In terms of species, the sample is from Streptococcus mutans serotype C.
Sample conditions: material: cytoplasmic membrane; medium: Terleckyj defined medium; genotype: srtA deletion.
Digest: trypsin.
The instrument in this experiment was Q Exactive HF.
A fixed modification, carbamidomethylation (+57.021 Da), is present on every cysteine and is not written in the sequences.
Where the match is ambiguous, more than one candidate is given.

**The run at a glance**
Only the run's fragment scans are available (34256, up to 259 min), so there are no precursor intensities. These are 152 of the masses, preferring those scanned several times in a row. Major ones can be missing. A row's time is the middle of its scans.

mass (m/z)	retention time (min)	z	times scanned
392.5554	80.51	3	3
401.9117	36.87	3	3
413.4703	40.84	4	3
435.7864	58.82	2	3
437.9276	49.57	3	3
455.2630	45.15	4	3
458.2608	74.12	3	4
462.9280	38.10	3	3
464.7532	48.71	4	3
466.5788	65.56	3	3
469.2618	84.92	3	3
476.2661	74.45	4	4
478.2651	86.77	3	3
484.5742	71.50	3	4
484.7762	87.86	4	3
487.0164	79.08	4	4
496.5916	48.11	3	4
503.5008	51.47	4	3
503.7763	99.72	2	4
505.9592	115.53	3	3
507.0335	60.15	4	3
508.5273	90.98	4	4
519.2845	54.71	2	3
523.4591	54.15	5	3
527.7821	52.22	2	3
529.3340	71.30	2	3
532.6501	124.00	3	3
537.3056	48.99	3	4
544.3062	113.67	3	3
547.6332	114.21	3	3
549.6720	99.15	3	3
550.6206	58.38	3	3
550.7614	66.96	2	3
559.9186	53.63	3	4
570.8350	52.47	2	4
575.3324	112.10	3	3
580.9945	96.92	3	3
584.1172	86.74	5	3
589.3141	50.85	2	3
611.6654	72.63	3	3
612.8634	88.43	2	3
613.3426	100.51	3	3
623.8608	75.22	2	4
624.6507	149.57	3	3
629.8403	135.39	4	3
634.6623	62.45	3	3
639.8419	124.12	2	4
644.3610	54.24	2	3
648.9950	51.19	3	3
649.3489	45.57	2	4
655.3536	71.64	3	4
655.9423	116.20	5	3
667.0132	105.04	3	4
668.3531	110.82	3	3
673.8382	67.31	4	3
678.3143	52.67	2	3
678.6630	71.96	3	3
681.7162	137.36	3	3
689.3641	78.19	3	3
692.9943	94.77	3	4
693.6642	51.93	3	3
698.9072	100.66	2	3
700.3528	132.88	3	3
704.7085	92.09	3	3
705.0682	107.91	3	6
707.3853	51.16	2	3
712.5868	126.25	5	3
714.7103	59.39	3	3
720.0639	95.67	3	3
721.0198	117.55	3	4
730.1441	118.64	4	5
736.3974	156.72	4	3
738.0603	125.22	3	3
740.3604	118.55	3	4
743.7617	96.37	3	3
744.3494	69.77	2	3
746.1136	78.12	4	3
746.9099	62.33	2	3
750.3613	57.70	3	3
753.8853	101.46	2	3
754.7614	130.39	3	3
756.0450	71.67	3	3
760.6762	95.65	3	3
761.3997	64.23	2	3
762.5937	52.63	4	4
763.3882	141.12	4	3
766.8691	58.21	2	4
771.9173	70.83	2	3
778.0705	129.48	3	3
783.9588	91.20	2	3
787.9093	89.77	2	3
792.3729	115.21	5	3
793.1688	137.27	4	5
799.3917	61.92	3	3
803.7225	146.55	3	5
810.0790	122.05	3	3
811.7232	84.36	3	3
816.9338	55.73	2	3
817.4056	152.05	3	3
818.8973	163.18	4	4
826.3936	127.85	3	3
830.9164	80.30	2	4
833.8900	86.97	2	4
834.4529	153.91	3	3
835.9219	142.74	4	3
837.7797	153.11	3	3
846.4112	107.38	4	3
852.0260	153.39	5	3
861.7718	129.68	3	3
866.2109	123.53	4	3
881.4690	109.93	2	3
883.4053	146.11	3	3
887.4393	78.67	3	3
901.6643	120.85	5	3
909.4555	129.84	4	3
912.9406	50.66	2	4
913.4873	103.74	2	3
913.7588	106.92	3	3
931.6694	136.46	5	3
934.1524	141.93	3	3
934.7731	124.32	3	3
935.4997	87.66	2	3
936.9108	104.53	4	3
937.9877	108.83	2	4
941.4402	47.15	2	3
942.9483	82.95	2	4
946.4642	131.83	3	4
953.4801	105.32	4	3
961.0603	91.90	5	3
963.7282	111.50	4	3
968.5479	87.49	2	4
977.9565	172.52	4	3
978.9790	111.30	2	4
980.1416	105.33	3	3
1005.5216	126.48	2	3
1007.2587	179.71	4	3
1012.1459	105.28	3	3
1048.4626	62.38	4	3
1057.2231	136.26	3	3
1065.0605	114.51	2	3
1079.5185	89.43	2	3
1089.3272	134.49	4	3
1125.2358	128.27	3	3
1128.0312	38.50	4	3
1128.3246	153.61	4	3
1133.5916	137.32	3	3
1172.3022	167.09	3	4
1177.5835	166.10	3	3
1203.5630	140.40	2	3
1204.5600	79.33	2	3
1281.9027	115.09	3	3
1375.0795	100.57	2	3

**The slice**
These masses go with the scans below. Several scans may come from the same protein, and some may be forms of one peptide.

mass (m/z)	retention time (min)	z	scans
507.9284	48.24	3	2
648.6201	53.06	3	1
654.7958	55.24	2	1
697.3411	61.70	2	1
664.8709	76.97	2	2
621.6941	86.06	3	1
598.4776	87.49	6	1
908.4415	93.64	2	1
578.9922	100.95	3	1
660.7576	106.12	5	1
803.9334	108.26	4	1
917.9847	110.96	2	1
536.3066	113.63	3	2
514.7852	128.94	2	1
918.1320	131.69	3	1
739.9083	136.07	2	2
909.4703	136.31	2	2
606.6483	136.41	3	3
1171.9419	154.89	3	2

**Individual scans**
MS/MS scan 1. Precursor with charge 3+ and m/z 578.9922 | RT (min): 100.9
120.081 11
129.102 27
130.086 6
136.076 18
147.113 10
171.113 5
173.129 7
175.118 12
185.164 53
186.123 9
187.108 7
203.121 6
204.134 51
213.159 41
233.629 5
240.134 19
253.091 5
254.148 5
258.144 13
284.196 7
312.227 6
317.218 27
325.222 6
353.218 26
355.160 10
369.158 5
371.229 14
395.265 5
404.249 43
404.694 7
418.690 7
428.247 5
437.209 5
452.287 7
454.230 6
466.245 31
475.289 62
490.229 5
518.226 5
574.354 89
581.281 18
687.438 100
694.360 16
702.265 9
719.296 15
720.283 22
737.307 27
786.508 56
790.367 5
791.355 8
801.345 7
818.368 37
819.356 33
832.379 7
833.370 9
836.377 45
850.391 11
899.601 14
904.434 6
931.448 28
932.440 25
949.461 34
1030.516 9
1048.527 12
Peak annotations: 120.081 b2-H2O 2+ | 129.102 y1-H2O | 130.086 y1-NH3 | 136.076 imm(Y) | 147.113 y1 | 171.113 internal VA | 185.164 internal VL-CO | 186.123 y2-H2O | 187.108 y2-NH3 | 204.134 y2 | 213.159 internal VL | 240.134 b2-NH3 | 258.144 internal VAS | 284.196 internal LVA | 312.227 internal VLV | 317.218 y3 | 355.160 b3-NH3 | 369.158 b6 2+ | 371.229 internal LVAS | 404.249 y4 | 418.690 b7 2+ | 475.289 y5 | 518.226 b4-NH3 | 574.354 y6 | 687.438 y7 | 719.296 b6-H2O | 720.283 b6-NH3 | 737.307 b6 | 786.508 y8 | 818.368 b7-H2O | 819.356 b7-NH3 | 836.377 b7 | 931.448 b8-H2O | 932.440 b8-NH3 | 949.461 b8 | 1030.516 b9-H2O | 1048.527 b9
Proposed sequence: QKDYSDVLVLVASIGK
Posterior probability: 99%
Source protein: Alanine--tRNA ligase (alaS, Q8CWY0)

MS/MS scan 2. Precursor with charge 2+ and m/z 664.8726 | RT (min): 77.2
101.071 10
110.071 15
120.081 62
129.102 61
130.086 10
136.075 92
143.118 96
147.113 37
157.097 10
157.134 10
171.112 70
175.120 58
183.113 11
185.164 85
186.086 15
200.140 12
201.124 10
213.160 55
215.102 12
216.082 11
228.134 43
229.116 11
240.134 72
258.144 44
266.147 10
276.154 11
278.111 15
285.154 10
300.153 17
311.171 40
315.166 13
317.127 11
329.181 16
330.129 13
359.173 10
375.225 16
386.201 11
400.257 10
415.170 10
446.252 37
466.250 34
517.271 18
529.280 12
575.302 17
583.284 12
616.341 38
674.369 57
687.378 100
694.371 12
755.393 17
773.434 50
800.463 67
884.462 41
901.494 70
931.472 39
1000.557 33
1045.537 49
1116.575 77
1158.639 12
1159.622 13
Peak annotations: 101.071 imm(Q) | 129.102 y1-H2O | 130.086 y1-NH3 | 143.118 a2 | 147.113 y1 | 171.112 b2 | 240.134 b3-H2O | 258.144 b3 | 276.154 y2 | 300.153 internal VEA | 311.171 b4-H2O | 329.181 b4 | 375.225 y3 | 386.201 internal SAVQ | 446.252 y4 | 575.302 y5 | 674.369 y6 | 773.434 y7 | 884.462 y8-NH3 | 901.494 y8 | 1000.557 y9 | 1158.639 y11
Proposed sequence: GLSAVQVVEAVEK
Posterior probability: 99%
Source protein: Adenosine deaminase (add, Q8DTN8)
Probably co-isolated: LVANMLAVAGVDR [z=2] - 175.120 y1 | 213.160 b2 | 517.271 y5 | 529.280 b5 | 616.341 y6 | 687.378 y7 | 800.463 y8 | 1045.537 y10 | 1116.575 y11

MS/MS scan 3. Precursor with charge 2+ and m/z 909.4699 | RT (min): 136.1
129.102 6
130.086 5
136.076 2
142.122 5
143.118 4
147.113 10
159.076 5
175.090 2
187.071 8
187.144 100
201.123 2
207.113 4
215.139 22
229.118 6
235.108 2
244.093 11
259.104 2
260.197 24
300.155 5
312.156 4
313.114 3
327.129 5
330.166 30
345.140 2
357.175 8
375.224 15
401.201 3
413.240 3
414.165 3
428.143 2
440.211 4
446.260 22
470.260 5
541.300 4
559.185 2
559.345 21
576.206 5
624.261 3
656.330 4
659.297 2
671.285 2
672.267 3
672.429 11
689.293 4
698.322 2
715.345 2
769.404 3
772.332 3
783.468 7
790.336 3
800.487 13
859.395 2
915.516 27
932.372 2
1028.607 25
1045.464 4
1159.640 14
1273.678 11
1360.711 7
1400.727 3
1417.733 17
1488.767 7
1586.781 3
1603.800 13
Peak annotations: 129.102 y1-H2O | 130.086 y1-NH3 | 147.113 y1 | 159.076 internal DA-CO | 187.071 internal DA | 187.144 a2 | 201.123 internal ID-CO | 215.139 b2 | 229.118 internal ID | 244.093 internal DQ | 259.104 internal GSN | 260.197 y2 | 300.155 internal IDA | 312.156 b3-H2O | 330.166 b3 | 357.175 internal LDQ | 375.224 y3 | 401.201 b4 | 413.240 internal LLAD | 440.211 b5-H2O | 446.260 y4 | 470.260 internal LDQL | 559.345 y5 | 659.297 b7 | 672.429 y6 | 772.332 b8-H2O | 783.468 y7-NH3 | 790.336 b8 | 800.487 y7 | 915.516 y8 | 1028.607 y9 | 1159.640 y10 | 1273.678 y11 | 1360.711 y12 | 1417.733 y13 | 1488.767 y14 | 1586.781 y15-NH3 | 1603.800 y15
Proposed sequence: TIDAGSNMLDQLLADLK
Posterior probability: 99%
Source protein: Alanine--tRNA ligase (alaS, Q8CWY0)

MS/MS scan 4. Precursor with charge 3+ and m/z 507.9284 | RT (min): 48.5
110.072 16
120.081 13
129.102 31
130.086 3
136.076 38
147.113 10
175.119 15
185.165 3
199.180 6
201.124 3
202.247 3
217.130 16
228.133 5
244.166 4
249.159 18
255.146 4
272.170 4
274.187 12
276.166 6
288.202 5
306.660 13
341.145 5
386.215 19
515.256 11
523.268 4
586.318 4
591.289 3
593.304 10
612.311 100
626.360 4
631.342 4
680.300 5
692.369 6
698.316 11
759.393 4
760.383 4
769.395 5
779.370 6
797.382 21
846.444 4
Peak annotations: 120.081 imm(F) | 136.076 imm(Y) | 175.119 y1 | 255.146 y2-NH3 | 272.170 y2 | 306.660 y5 2+ | 341.145 b6-NH3 2+ | 386.215 y3 | 515.256 y4 | 612.311 y5 | 680.300 b6-H2O | 698.316 b6 | 769.395 a7 | 779.370 b7-H2O | 797.382 b7
Proposed sequence: KYFDGSVIPENPR
Posterior probability: 99%
Source protein: Alanine--tRNA ligase (alaS, Q8CWY0)

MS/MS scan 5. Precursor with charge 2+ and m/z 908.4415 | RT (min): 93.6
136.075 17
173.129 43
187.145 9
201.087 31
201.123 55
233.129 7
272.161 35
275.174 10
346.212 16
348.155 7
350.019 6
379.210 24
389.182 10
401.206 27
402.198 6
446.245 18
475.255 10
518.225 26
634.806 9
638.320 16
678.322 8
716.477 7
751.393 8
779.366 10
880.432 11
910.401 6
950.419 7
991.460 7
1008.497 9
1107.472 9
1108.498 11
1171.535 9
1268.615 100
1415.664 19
Peak annotations: 136.075 imm(Y) | 173.129 a2 | 201.087 internal AE | 201.123 b2 | 272.161 b3 | 275.174 y3 | 346.212 y4 | 348.155 internal AEF | 389.182 internal PYQ | 401.206 b4 | 475.255 y5 | 634.806 y11 2+ | 638.320 y6 | 751.393 y7 | 880.432 y8 | 991.460 y9-NH3 | 1008.497 y9 | 1268.615 y11 | 1415.664 y12
Proposed sequence: SLAEFPYQELYEAGAK
Posterior probability: 99%
Source protein: Adenosine deaminase (add, Q8DTN8)
Probably co-isolated: MGTDISCNLGSTNVVNM(+15.99)MTSPDFGR [z=3] - 379.210 y3 | 518.225 b5 | 678.322 y6 | 779.366 y7

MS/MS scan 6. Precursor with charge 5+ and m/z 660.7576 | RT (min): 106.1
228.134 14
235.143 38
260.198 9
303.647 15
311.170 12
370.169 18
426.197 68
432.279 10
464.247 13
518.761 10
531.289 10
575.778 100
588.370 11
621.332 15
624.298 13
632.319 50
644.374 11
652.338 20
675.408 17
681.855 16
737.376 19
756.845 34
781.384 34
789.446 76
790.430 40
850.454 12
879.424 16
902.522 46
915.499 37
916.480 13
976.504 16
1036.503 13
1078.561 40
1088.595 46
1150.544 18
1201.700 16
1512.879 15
Peak annotations: 228.134 internal NL | 260.198 y2 | 311.170 internal PVN | 370.169 internal PSAN | 426.197 internal PVND | 432.279 y4 | 518.761 b10 2+ | 575.778 b11 2+ | 588.370 y6 | 624.298 internal PVNDPT | 632.319 b12 2+ | 652.338 b6 | 675.408 y7 | 681.855 b13 2+ | 781.384 b7 | 789.446 y8 | 902.522 y9 | 1036.503 b10 | 1088.595 y10 | 1150.544 b11 | 1201.700 y11 | 1512.879 y14
Proposed sequence: SKDHAIEPSANLVPVNDPTLLWINSGVATLK
Posterior probability: 99%
Source protein: Alanine--tRNA ligase (alaS, Q8CWY0)

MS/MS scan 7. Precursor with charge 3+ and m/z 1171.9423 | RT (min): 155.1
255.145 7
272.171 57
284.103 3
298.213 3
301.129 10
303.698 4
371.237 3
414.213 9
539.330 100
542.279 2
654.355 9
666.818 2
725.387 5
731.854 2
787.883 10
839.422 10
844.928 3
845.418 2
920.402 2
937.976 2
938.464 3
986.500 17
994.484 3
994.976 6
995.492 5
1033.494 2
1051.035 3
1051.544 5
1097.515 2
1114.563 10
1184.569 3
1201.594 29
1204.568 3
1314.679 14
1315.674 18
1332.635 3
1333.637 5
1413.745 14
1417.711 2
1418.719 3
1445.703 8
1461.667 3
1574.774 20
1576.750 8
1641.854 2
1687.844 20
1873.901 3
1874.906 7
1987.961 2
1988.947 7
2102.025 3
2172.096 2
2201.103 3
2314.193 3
Peak annotations: 255.145 y2-NH3 | 272.171 y2 | 298.213 b3 | 301.129 internal WN | 371.237 y3 | 414.213 internal IWN | 539.330 y5 | 542.279 b5 | 654.355 y6 | 666.818 b11 2+ | 725.387 y7 | 787.883 b13 2+ | 839.422 y8 | 986.500 y9 | 994.484 b16 2+ | 1051.035 b17 2+ | 1051.544 b17 2+ isotope | 1097.515 y10-NH3 | 1114.563 y10 | 1184.569 y11-NH3 | 1201.594 y11 | 1314.679 y12 | 1315.674 y12 isotope | 1332.635 b11 | 1333.637 b11 isotope | 1413.745 y13 | 1445.703 b12 | 1574.774 b13 | 1687.844 b14 | 1873.901 b15 | 1987.961 b16
Proposed sequence: LLAEDIENDRYIEIWNIVLSQFNADPAVPR
Posterior probability: 99%
Source protein: Alanine--tRNA ligase (alaS, Q8CWY0)

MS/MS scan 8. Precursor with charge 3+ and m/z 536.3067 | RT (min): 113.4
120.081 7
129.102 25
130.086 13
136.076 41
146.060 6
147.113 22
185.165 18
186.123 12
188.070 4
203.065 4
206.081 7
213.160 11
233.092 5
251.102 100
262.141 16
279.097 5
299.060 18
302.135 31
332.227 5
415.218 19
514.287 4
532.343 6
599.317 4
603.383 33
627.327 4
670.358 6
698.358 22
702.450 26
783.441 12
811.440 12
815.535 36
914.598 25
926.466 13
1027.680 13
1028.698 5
Peak annotations: 129.102 y1-H2O | 130.086 y1-NH3 | 136.076 imm(Y) | 147.113 y1 | 185.165 internal VL-CO | 186.123 internal GK | 203.065 internal SD | 213.160 internal VL | 251.102 a2 | 279.097 b2 | 302.135 internal SDV | 332.227 y3 | 415.218 internal SDVL | 532.343 y5 | 603.383 y6 | 702.450 y7 | 815.535 y8 | 914.598 y9 | 1027.680 y10
Proposed sequence: DYSDVLVLVASIGKK
Posterior probability: 99%
Source protein: Alanine--tRNA ligase (alaS, Q8CWY0)

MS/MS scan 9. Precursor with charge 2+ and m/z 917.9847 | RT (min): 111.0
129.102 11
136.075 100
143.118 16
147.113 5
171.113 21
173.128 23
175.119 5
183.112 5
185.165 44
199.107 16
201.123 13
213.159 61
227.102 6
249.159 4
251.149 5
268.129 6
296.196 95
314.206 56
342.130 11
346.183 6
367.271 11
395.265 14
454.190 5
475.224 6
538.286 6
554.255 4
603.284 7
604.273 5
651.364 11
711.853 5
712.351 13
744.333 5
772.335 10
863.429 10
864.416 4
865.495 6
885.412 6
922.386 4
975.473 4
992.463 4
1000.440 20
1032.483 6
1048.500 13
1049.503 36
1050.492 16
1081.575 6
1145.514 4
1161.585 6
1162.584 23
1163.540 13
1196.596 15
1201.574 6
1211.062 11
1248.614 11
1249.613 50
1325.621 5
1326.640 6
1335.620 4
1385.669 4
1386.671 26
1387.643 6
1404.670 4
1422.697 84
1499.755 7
Peak annotations: 129.102 y1-H2O | 136.075 imm(Y) | 147.113 y1 | 173.128 internal VT-CO | 183.112 internal VT-H2O | 185.165 a2 | 199.107 internal PE-CO | 201.123 internal VT | 213.159 b2 | 227.102 internal PE | 296.196 b3-H2O | 314.206 b3 | 342.130 internal PED | 395.265 b4-H2O | 538.286 y4 | 651.364 y5 | 711.853 y12 2+ | 865.495 y7 | 1081.575 y9 | 1196.596 y10 | 1325.621 y11 | 1404.670 y12-H2O | 1422.697 y12
Proposed sequence: LVTVPEDSETLLDYLK
Posterior probability: 99%
Source protein: Adenosine deaminase (add, Q8DTN8)

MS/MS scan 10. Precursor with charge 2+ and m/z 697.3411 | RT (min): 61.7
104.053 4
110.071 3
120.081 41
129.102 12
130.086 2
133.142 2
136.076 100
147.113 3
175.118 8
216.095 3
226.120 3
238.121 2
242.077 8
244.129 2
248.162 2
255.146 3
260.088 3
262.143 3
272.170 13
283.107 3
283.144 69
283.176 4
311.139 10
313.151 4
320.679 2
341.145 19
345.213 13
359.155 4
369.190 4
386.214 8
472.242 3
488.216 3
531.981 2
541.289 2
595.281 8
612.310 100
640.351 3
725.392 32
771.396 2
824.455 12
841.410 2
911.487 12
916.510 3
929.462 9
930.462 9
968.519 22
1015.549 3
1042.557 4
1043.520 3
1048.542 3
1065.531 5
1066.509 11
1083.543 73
Relative to scan 4, this peptide measures about 128.10 Da lighter. Shared peaks include that scan's y1, y2, y3 and y5.
Peak annotations: 120.081 imm(F) | 136.076 imm(Y) | 175.118 y1 | 226.120 internal GSV-H2O | 242.077 internal DGS-H2O | 244.129 internal GSV | 255.146 y2-NH3 | 260.088 internal DGS | 272.170 y2 | 283.144 a2 | 311.139 b2 | 341.145 internal PEN | 359.155 internal DGSV | 369.190 y3-NH3 | 386.214 y3 | 595.281 y5-NH3 | 612.310 y5 | 725.392 y6 | 824.455 y7 | 911.487 y8 | 968.519 y9 | 1065.531 y10-H2O | 1066.509 y10-NH3 | 1083.543 y10
Proposed sequence: YFDGSVIPENPR
Posterior probability: 99%
Source protein: Alanine--tRNA ligase (alaS, Q8CWY0)
Probably co-isolated: RQQQVMSAIMSQIKDPTK [z=3] - 147.113 y1 | 248.162 y2 | 345.213 y3 | 640.351 b5 | 771.396 b6 | 916.510 y8 | 929.462 b8

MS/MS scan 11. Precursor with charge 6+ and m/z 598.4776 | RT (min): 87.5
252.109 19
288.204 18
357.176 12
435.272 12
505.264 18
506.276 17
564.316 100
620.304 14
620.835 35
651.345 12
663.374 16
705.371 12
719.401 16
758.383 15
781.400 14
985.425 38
Peak annotations: 252.109 b2 | 288.204 y2 | 357.176 internal LNE | 435.272 y3 | 564.316 y4 | 663.374 y5
Proposed sequence: NHTATHLLHAALHNVIGNHATQAGSLNEVEFLR
Posterior probability: 60%
Lower-ranked matches: anything else (prob. 40%)
Source protein: Alanine--tRNA ligase (alaS, Q8CWY0), if the peptide is right

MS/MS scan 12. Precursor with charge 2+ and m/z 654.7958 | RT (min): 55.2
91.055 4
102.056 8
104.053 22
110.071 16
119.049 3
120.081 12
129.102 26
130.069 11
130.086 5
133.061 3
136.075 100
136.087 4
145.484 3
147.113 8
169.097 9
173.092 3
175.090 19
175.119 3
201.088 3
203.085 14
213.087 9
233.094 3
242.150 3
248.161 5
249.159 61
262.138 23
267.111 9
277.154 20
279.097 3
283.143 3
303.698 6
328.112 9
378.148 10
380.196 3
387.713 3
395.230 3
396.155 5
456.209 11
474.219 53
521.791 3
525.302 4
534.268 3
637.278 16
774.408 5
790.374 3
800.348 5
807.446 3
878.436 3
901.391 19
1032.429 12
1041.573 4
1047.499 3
Peak annotations: 104.053 imm(M) | 129.102 y1-H2O | 130.086 y1-NH3 | 136.075 imm(Y) | 147.113 y1 | 213.087 internal PD | 233.094 internal MT | 249.159 a2 | 262.138 y2 | 277.154 b2 | 328.112 internal PDD | 378.148 internal YMT-H2O | 380.196 a3 | 396.155 internal YMT | 456.209 y4-H2O | 474.219 y4 | 637.278 y5 | 800.348 y6 | 901.391 y7 | 1032.429 y8
Proposed sequence: LYMTYYPDDK
Posterior probability: 99%
Source protein: Alanine--tRNA ligase (alaS, Q8CWY0)

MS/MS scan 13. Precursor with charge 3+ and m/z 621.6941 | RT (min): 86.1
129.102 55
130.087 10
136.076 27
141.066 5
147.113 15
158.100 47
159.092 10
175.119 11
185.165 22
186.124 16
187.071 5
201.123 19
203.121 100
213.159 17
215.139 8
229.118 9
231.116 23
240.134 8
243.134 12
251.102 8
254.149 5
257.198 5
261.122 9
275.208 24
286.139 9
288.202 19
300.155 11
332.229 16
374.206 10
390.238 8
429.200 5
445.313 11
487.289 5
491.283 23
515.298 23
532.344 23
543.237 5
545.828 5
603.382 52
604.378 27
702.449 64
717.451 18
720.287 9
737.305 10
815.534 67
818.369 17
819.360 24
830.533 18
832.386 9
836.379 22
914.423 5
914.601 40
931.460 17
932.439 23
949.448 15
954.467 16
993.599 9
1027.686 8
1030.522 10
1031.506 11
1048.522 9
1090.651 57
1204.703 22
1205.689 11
Compared with scan 1, the neutral mass is about 128.11 Da heavier. Shared peaks include scan 1's b6, b7, b9 and y1. Shifted by that mass: that scan's y3 to 445.313 (y4 here), y4 to 532.344 (y5 here), y5 to 603.382 (y6 here), y6 to 702.449 (y7 here), y7 to 815.534 (y8 here).
Peak annotations: 129.102 y1-H2O | 130.087 y1-NH3 | 136.076 imm(Y) | 147.113 y1 | 185.165 internal VL-CO | 186.124 internal GK | 201.123 internal SI | 213.159 internal VL | 240.134 b2-NH3 | 251.102 internal YS | 257.198 y2-H2O | 275.208 y2 | 332.229 y3 | 445.313 y4 | 532.344 y5 | 603.382 y6 | 702.449 y7 | 720.287 b6-NH3 | 737.305 b6 | 815.534 y8 | 818.369 b7-H2O | 836.379 b7 | 914.601 y9 | 932.439 b8-NH3 | 1027.686 y10 | 1030.522 b9-H2O | 1031.506 b9-NH3 | 1048.522 b9
Proposed sequence: QKDYSDVLVLVASIGKK
Posterior probability: 99%
Source protein: Alanine--tRNA ligase (alaS, Q8CWY0)
Probably co-isolated: MVADLENPYLLITDKK [z=3] - 231.116 b2 | 491.283 y4 | 717.451 y6 | 830.533 y7 | 993.599 y8 | 1090.651 y9

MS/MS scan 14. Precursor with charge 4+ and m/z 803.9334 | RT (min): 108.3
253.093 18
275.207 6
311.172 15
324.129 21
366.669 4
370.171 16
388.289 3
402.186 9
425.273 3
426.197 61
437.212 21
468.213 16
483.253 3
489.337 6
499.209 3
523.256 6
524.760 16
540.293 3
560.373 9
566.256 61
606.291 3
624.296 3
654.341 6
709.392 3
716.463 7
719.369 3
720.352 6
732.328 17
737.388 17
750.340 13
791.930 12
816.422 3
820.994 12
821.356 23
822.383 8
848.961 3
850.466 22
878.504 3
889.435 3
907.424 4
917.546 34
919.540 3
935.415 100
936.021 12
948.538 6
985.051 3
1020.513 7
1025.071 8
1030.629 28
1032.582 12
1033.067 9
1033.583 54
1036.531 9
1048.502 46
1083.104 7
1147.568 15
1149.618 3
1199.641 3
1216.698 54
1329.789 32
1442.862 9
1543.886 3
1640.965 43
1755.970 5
Peak annotations: 253.093 b2 | 275.207 y2 | 311.172 internal PVN | 324.129 b3 | 366.669 b7-H2O 2+ | 370.171 internal PSAN | 388.289 y3 | 402.186 b8-H2O 2+ | 425.273 internal PTLL | 426.197 internal PVND | 437.212 b4 | 468.213 b9 2+ | 483.253 internal PSANL | 489.337 y4 | 524.760 b10 2+ | 560.373 y5 | 566.256 b5 | 624.296 internal PVNDPT | 716.463 y7 | 732.328 b7-H2O | 750.340 b7 | 820.994 y15 2+ | 878.504 y16 2+ | 907.424 a9 | 917.546 y9 | 935.415 b9 | 985.051 y18 2+ | 1025.071 y19-NH3 2+ | 1030.629 y10 | 1033.583 y19 2+ | 1048.502 b10 | 1083.104 y20 2+ | 1147.568 b11 | 1216.698 y11 | 1329.789 y12 | 1442.862 y13 | 1640.965 y15 | 1755.970 y16
Proposed sequence: DHAIEPSANLVPVNDPTLLWINSGVATLKK
Posterior probability: 90%
Source protein: Alanine--tRNA ligase (alaS, Q8CWY0)

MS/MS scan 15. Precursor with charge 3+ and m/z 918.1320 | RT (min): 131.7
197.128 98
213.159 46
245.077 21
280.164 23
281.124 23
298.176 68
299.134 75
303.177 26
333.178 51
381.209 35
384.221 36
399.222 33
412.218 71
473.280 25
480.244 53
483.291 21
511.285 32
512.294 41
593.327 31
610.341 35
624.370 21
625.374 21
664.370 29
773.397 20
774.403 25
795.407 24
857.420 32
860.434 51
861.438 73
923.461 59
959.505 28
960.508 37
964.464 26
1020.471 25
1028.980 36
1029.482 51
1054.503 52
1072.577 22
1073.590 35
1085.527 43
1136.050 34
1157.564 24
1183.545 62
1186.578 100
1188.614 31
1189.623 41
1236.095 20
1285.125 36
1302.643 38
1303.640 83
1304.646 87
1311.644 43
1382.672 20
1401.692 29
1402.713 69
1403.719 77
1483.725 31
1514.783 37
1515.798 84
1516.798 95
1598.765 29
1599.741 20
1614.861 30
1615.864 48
Peak annotations: 280.164 internal PVT-H2O | 298.176 internal PVT | 333.178 y3 | 399.222 internal PVTT | 480.244 y4 | 593.327 y5 | 664.370 y6 | 795.407 y7 | 923.461 y9 | 964.464 y18 2+ | 1020.471 y19-NH3 2+ | 1028.980 y19 2+ | 1029.482 y19 2+ isotope | 1054.503 y10 | 1085.527 y20 2+ | 1136.050 y21 2+ | 1183.545 y11 | 1186.578 y22 2+ | 1236.095 y23 2+ | 1303.640 b25 2+ | 1311.644 y12 | 1382.672 y13 | 1483.725 y14 | 1598.765 y15
Proposed sequence: AIPVTTIETDLDTAKEMGAMALFGEK
Posterior probability: 99%
Source protein: Alanine--tRNA ligase (alaS, Q8CWY0)

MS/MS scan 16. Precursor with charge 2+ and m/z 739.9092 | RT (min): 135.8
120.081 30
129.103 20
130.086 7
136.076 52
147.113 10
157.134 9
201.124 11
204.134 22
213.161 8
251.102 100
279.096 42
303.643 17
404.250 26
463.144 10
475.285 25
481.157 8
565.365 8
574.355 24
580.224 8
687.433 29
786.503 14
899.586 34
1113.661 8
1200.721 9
Compared with scan 8, the neutral mass is about 128.09 Da lighter. Recurring here: that scan's b2 and y1. Shifted by that mass: scan 8's y3 to 204.134 (y2 here), y5 to 404.250 (y4 here), y6 to 475.285 (y5 here), y7 to 574.355 (y6 here), y8 to 687.433 (y7 here).
Peak annotations: 129.103 y1-H2O | 130.086 y1-NH3 | 136.076 imm(Y) | 147.113 y1 | 201.124 internal SI | 204.134 y2 | 213.161 internal VL | 251.102 a2 | 279.096 b2 | 404.250 y4 | 463.144 b4-H2O | 475.285 y5 | 481.157 b4 | 574.355 y6 | 580.224 b5 | 687.433 y7 | 786.503 y8 | 899.586 y9 | 1200.721 y12
Proposed sequence: DYSDVLVLVASIGK
Posterior probability: 99%
Source protein: Alanine--tRNA ligase (alaS, Q8CWY0)

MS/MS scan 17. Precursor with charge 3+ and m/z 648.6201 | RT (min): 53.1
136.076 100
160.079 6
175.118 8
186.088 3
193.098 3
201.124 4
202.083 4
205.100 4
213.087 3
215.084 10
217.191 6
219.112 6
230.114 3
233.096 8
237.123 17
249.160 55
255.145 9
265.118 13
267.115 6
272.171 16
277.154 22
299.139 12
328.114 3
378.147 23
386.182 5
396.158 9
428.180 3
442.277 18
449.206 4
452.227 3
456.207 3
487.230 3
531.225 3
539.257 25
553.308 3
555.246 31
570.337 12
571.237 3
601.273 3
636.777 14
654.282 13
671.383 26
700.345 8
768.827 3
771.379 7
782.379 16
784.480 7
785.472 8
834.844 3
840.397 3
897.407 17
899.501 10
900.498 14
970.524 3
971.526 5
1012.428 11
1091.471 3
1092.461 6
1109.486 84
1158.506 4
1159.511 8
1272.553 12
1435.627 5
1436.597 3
Against scan 12, this peptide measures about 635.26 Da heavier. Recurring here: scan 12's b2. Moved by the same mass: scan 12's y1 to 782.379 (y6 here), y2 to 897.407 (y7 here), y4 to 1109.486 (y9 here), y5 to 1272.553 (y10 here), y6 to 1435.627 (y11 here).
Peak annotations: 136.076 imm(Y) | 175.118 y1 | 205.100 internal MT-CO | 213.087 internal PD | 215.084 internal MT-H2O | 233.096 internal MT | 237.123 internal TY-CO | 249.160 a2 | 265.118 internal TY | 277.154 b2 | 328.114 internal PDD | 378.147 internal YMT-H2O | 396.158 internal YMT | 428.180 internal TYY | 449.206 y7 2+ | 452.227 y3 | 456.207 internal PDDK | 539.257 y4 | 555.246 y9 2+ | 571.237 internal PDDKD | 636.777 y10 2+ | 654.282 y5 | 768.827 y12 2+ | 782.379 y6 | 897.407 y7 | 1012.428 y8 | 1091.471 y9-H2O | 1092.461 y9-NH3 | 1109.486 y9 | 1272.553 y10 | 1435.627 y11
Proposed sequence: LYMTYYPDDKDSYNR
Posterior probability: 99%
Source protein: Alanine--tRNA ligase (alaS, Q8CWY0)
Probably co-isolated: TFHTGGVASNADITQGLPR [z=3] - 272.171 y2 | 386.182 b3 | 442.277 y4 | 487.230 b4 | 570.337 y5 | 601.273 b6 | 671.383 y6 | 700.345 b7 | 771.379 b8

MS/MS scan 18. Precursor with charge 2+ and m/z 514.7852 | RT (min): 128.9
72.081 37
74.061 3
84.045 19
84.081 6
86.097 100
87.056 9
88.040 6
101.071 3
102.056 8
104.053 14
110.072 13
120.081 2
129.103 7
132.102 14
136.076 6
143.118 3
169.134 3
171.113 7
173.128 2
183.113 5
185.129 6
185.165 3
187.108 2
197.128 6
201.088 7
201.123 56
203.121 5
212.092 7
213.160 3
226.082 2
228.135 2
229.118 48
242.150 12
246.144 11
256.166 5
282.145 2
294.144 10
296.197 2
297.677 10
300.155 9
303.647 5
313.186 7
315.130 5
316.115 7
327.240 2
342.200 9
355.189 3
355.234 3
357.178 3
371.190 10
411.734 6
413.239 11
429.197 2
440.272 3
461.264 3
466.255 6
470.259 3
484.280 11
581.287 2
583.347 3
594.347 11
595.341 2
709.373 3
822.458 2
Peak annotations: 72.081 imm(V) | 84.045 imm(E-H2O) | 86.097 imm(L/I) | 87.056 imm(N) | 88.040 a1 | 102.056 imm(E) | 132.102 y1 | 143.118 internal AV-CO | 171.113 internal AV | 185.129 internal IA | 201.088 internal AE | 201.123 a2 | 228.135 y2-H2O | 229.118 b2 | 242.150 internal AAV | 246.144 y2 | 256.166 internal IAA | 313.186 internal AAVA | 315.130 internal AEN | 342.200 b3 | 355.234 internal IAAV | 357.178 y3-H2O | 371.190 internal AVAE | 413.239 b4 | 429.197 y4-NH3 | 484.280 b5 | 583.347 b6
Proposed sequence: DLIAAVAENL
Posterior probability: 99%
Source protein: Alanine--tRNA ligase (alaS, Q8CWY0)
Probably co-isolated: EGLMTTIHAYTGDQMVLDGPHRK [z=5] - 300.155 b3 | 440.272 y3 | 594.347 y5 | 709.373 y6 | 822.458 y7

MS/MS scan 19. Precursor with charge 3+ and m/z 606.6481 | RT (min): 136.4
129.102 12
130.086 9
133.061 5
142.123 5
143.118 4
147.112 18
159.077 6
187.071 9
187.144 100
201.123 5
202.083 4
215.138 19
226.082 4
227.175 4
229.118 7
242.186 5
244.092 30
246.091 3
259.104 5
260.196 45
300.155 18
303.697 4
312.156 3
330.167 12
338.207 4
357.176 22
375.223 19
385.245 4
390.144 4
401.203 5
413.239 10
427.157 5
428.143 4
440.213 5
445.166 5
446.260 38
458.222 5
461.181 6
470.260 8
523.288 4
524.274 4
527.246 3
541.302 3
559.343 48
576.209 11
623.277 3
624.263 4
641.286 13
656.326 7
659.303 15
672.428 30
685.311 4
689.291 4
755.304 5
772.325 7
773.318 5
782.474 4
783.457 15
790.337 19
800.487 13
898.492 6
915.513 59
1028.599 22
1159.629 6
Same neutral mass as scan 3, in a different charge state and at about the same time. The peaks in common include that scan's y3, y4, y5, y6, y7, y8, y9 and y10.
Peak annotations: 129.102 y1-H2O | 130.086 y1-NH3 | 147.112 y1 | 159.077 internal DA-CO | 187.071 internal DA | 187.144 a2 | 201.123 internal ID-CO | 202.083 internal SN | 215.138 b2 | 227.175 internal LL | 229.118 internal ID | 242.186 y2-H2O | 244.092 internal DQ | 246.091 internal NM | 259.104 internal GSN | 260.196 y2 | 300.155 internal IDA | 312.156 b3-H2O | 330.167 b3 | 357.176 internal LDQ | 375.223 y3 | 390.144 internal GSNM | 401.203 b4 | 413.239 internal LLAD | 440.213 b5-H2O | 446.260 y4 | 458.222 b5 | 470.260 internal LDQL | 527.246 b6-H2O | 559.343 y5 | 641.286 b7-H2O | 659.303 b7 | 672.428 y6 | 772.325 b8-H2O | 773.318 b8-NH3 | 782.474 y7-H2O | 783.457 y7-NH3 | 790.337 b8 | 800.487 y7 | 898.492 y8-NH3 | 915.513 y8 | 1028.599 y9 | 1159.629 y10
Proposed sequence: TIDAGSNMLDQLLADLK
Posterior probability: 99%
Source protein: Alanine--tRNA ligase (alaS, Q8CWY0)

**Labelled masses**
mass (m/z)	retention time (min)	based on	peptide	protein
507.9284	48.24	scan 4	KYFDGSVIPENPR	alaS
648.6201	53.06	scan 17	LYMTYYPDDKDSYNR	alaS
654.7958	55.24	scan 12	LYMTYYPDDK	alaS
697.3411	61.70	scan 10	YFDGSVIPENPR	alaS
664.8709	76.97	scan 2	GLSAVQVVEAVEK	add
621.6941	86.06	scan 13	QKDYSDVLVLVASIGKK	alaS
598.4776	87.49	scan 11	NHTATHLLHAALHNVIGNHATQAGSLNEVEFLR (uncertain)	alaS, if the peptide is right
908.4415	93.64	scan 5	SLAEFPYQELYEAGAK	add
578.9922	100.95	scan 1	QKDYSDVLVLVASIGK	alaS
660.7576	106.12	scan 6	SKDHAIEPSANLVPVNDPTLLWINSGVATLK	alaS
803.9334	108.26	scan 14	DHAIEPSANLVPVNDPTLLWINSGVATLKK	alaS
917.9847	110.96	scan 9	LVTVPEDSETLLDYLK	add
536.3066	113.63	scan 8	DYSDVLVLVASIGKK	alaS
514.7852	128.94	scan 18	DLIAAVAENL	alaS
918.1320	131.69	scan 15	AIPVTTIETDLDTAKEMGAMALFGEK	alaS
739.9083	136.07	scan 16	DYSDVLVLVASIGK	alaS
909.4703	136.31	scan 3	TIDAGSNMLDQLLADLK	alaS
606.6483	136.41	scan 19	TIDAGSNMLDQLLADLK	alaS
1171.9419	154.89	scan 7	LLAEDIENDRYIEIWNIVLSQFNADPAVPR	alaS

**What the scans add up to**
- Scans 1, 3, 4, 6, 7, 8, 10, 12, 13, 14, 15, 16, 17, 18 and 19: 14 peptides of Alanine--tRNA ligase (alaS, Q8CWY0). These scans cover residues 19-62, 125-139, 188-217, 366-382, 626-651, 799-815 and 863-872 of its 872 residues. Scan 11 may belong here too.
- Scans 2, 5 and 9: 3 peptides of Adenosine deaminase (add, Q8DTN8). These scans cover residues 58-73, 120-132 and 268-283 of its 349 residues.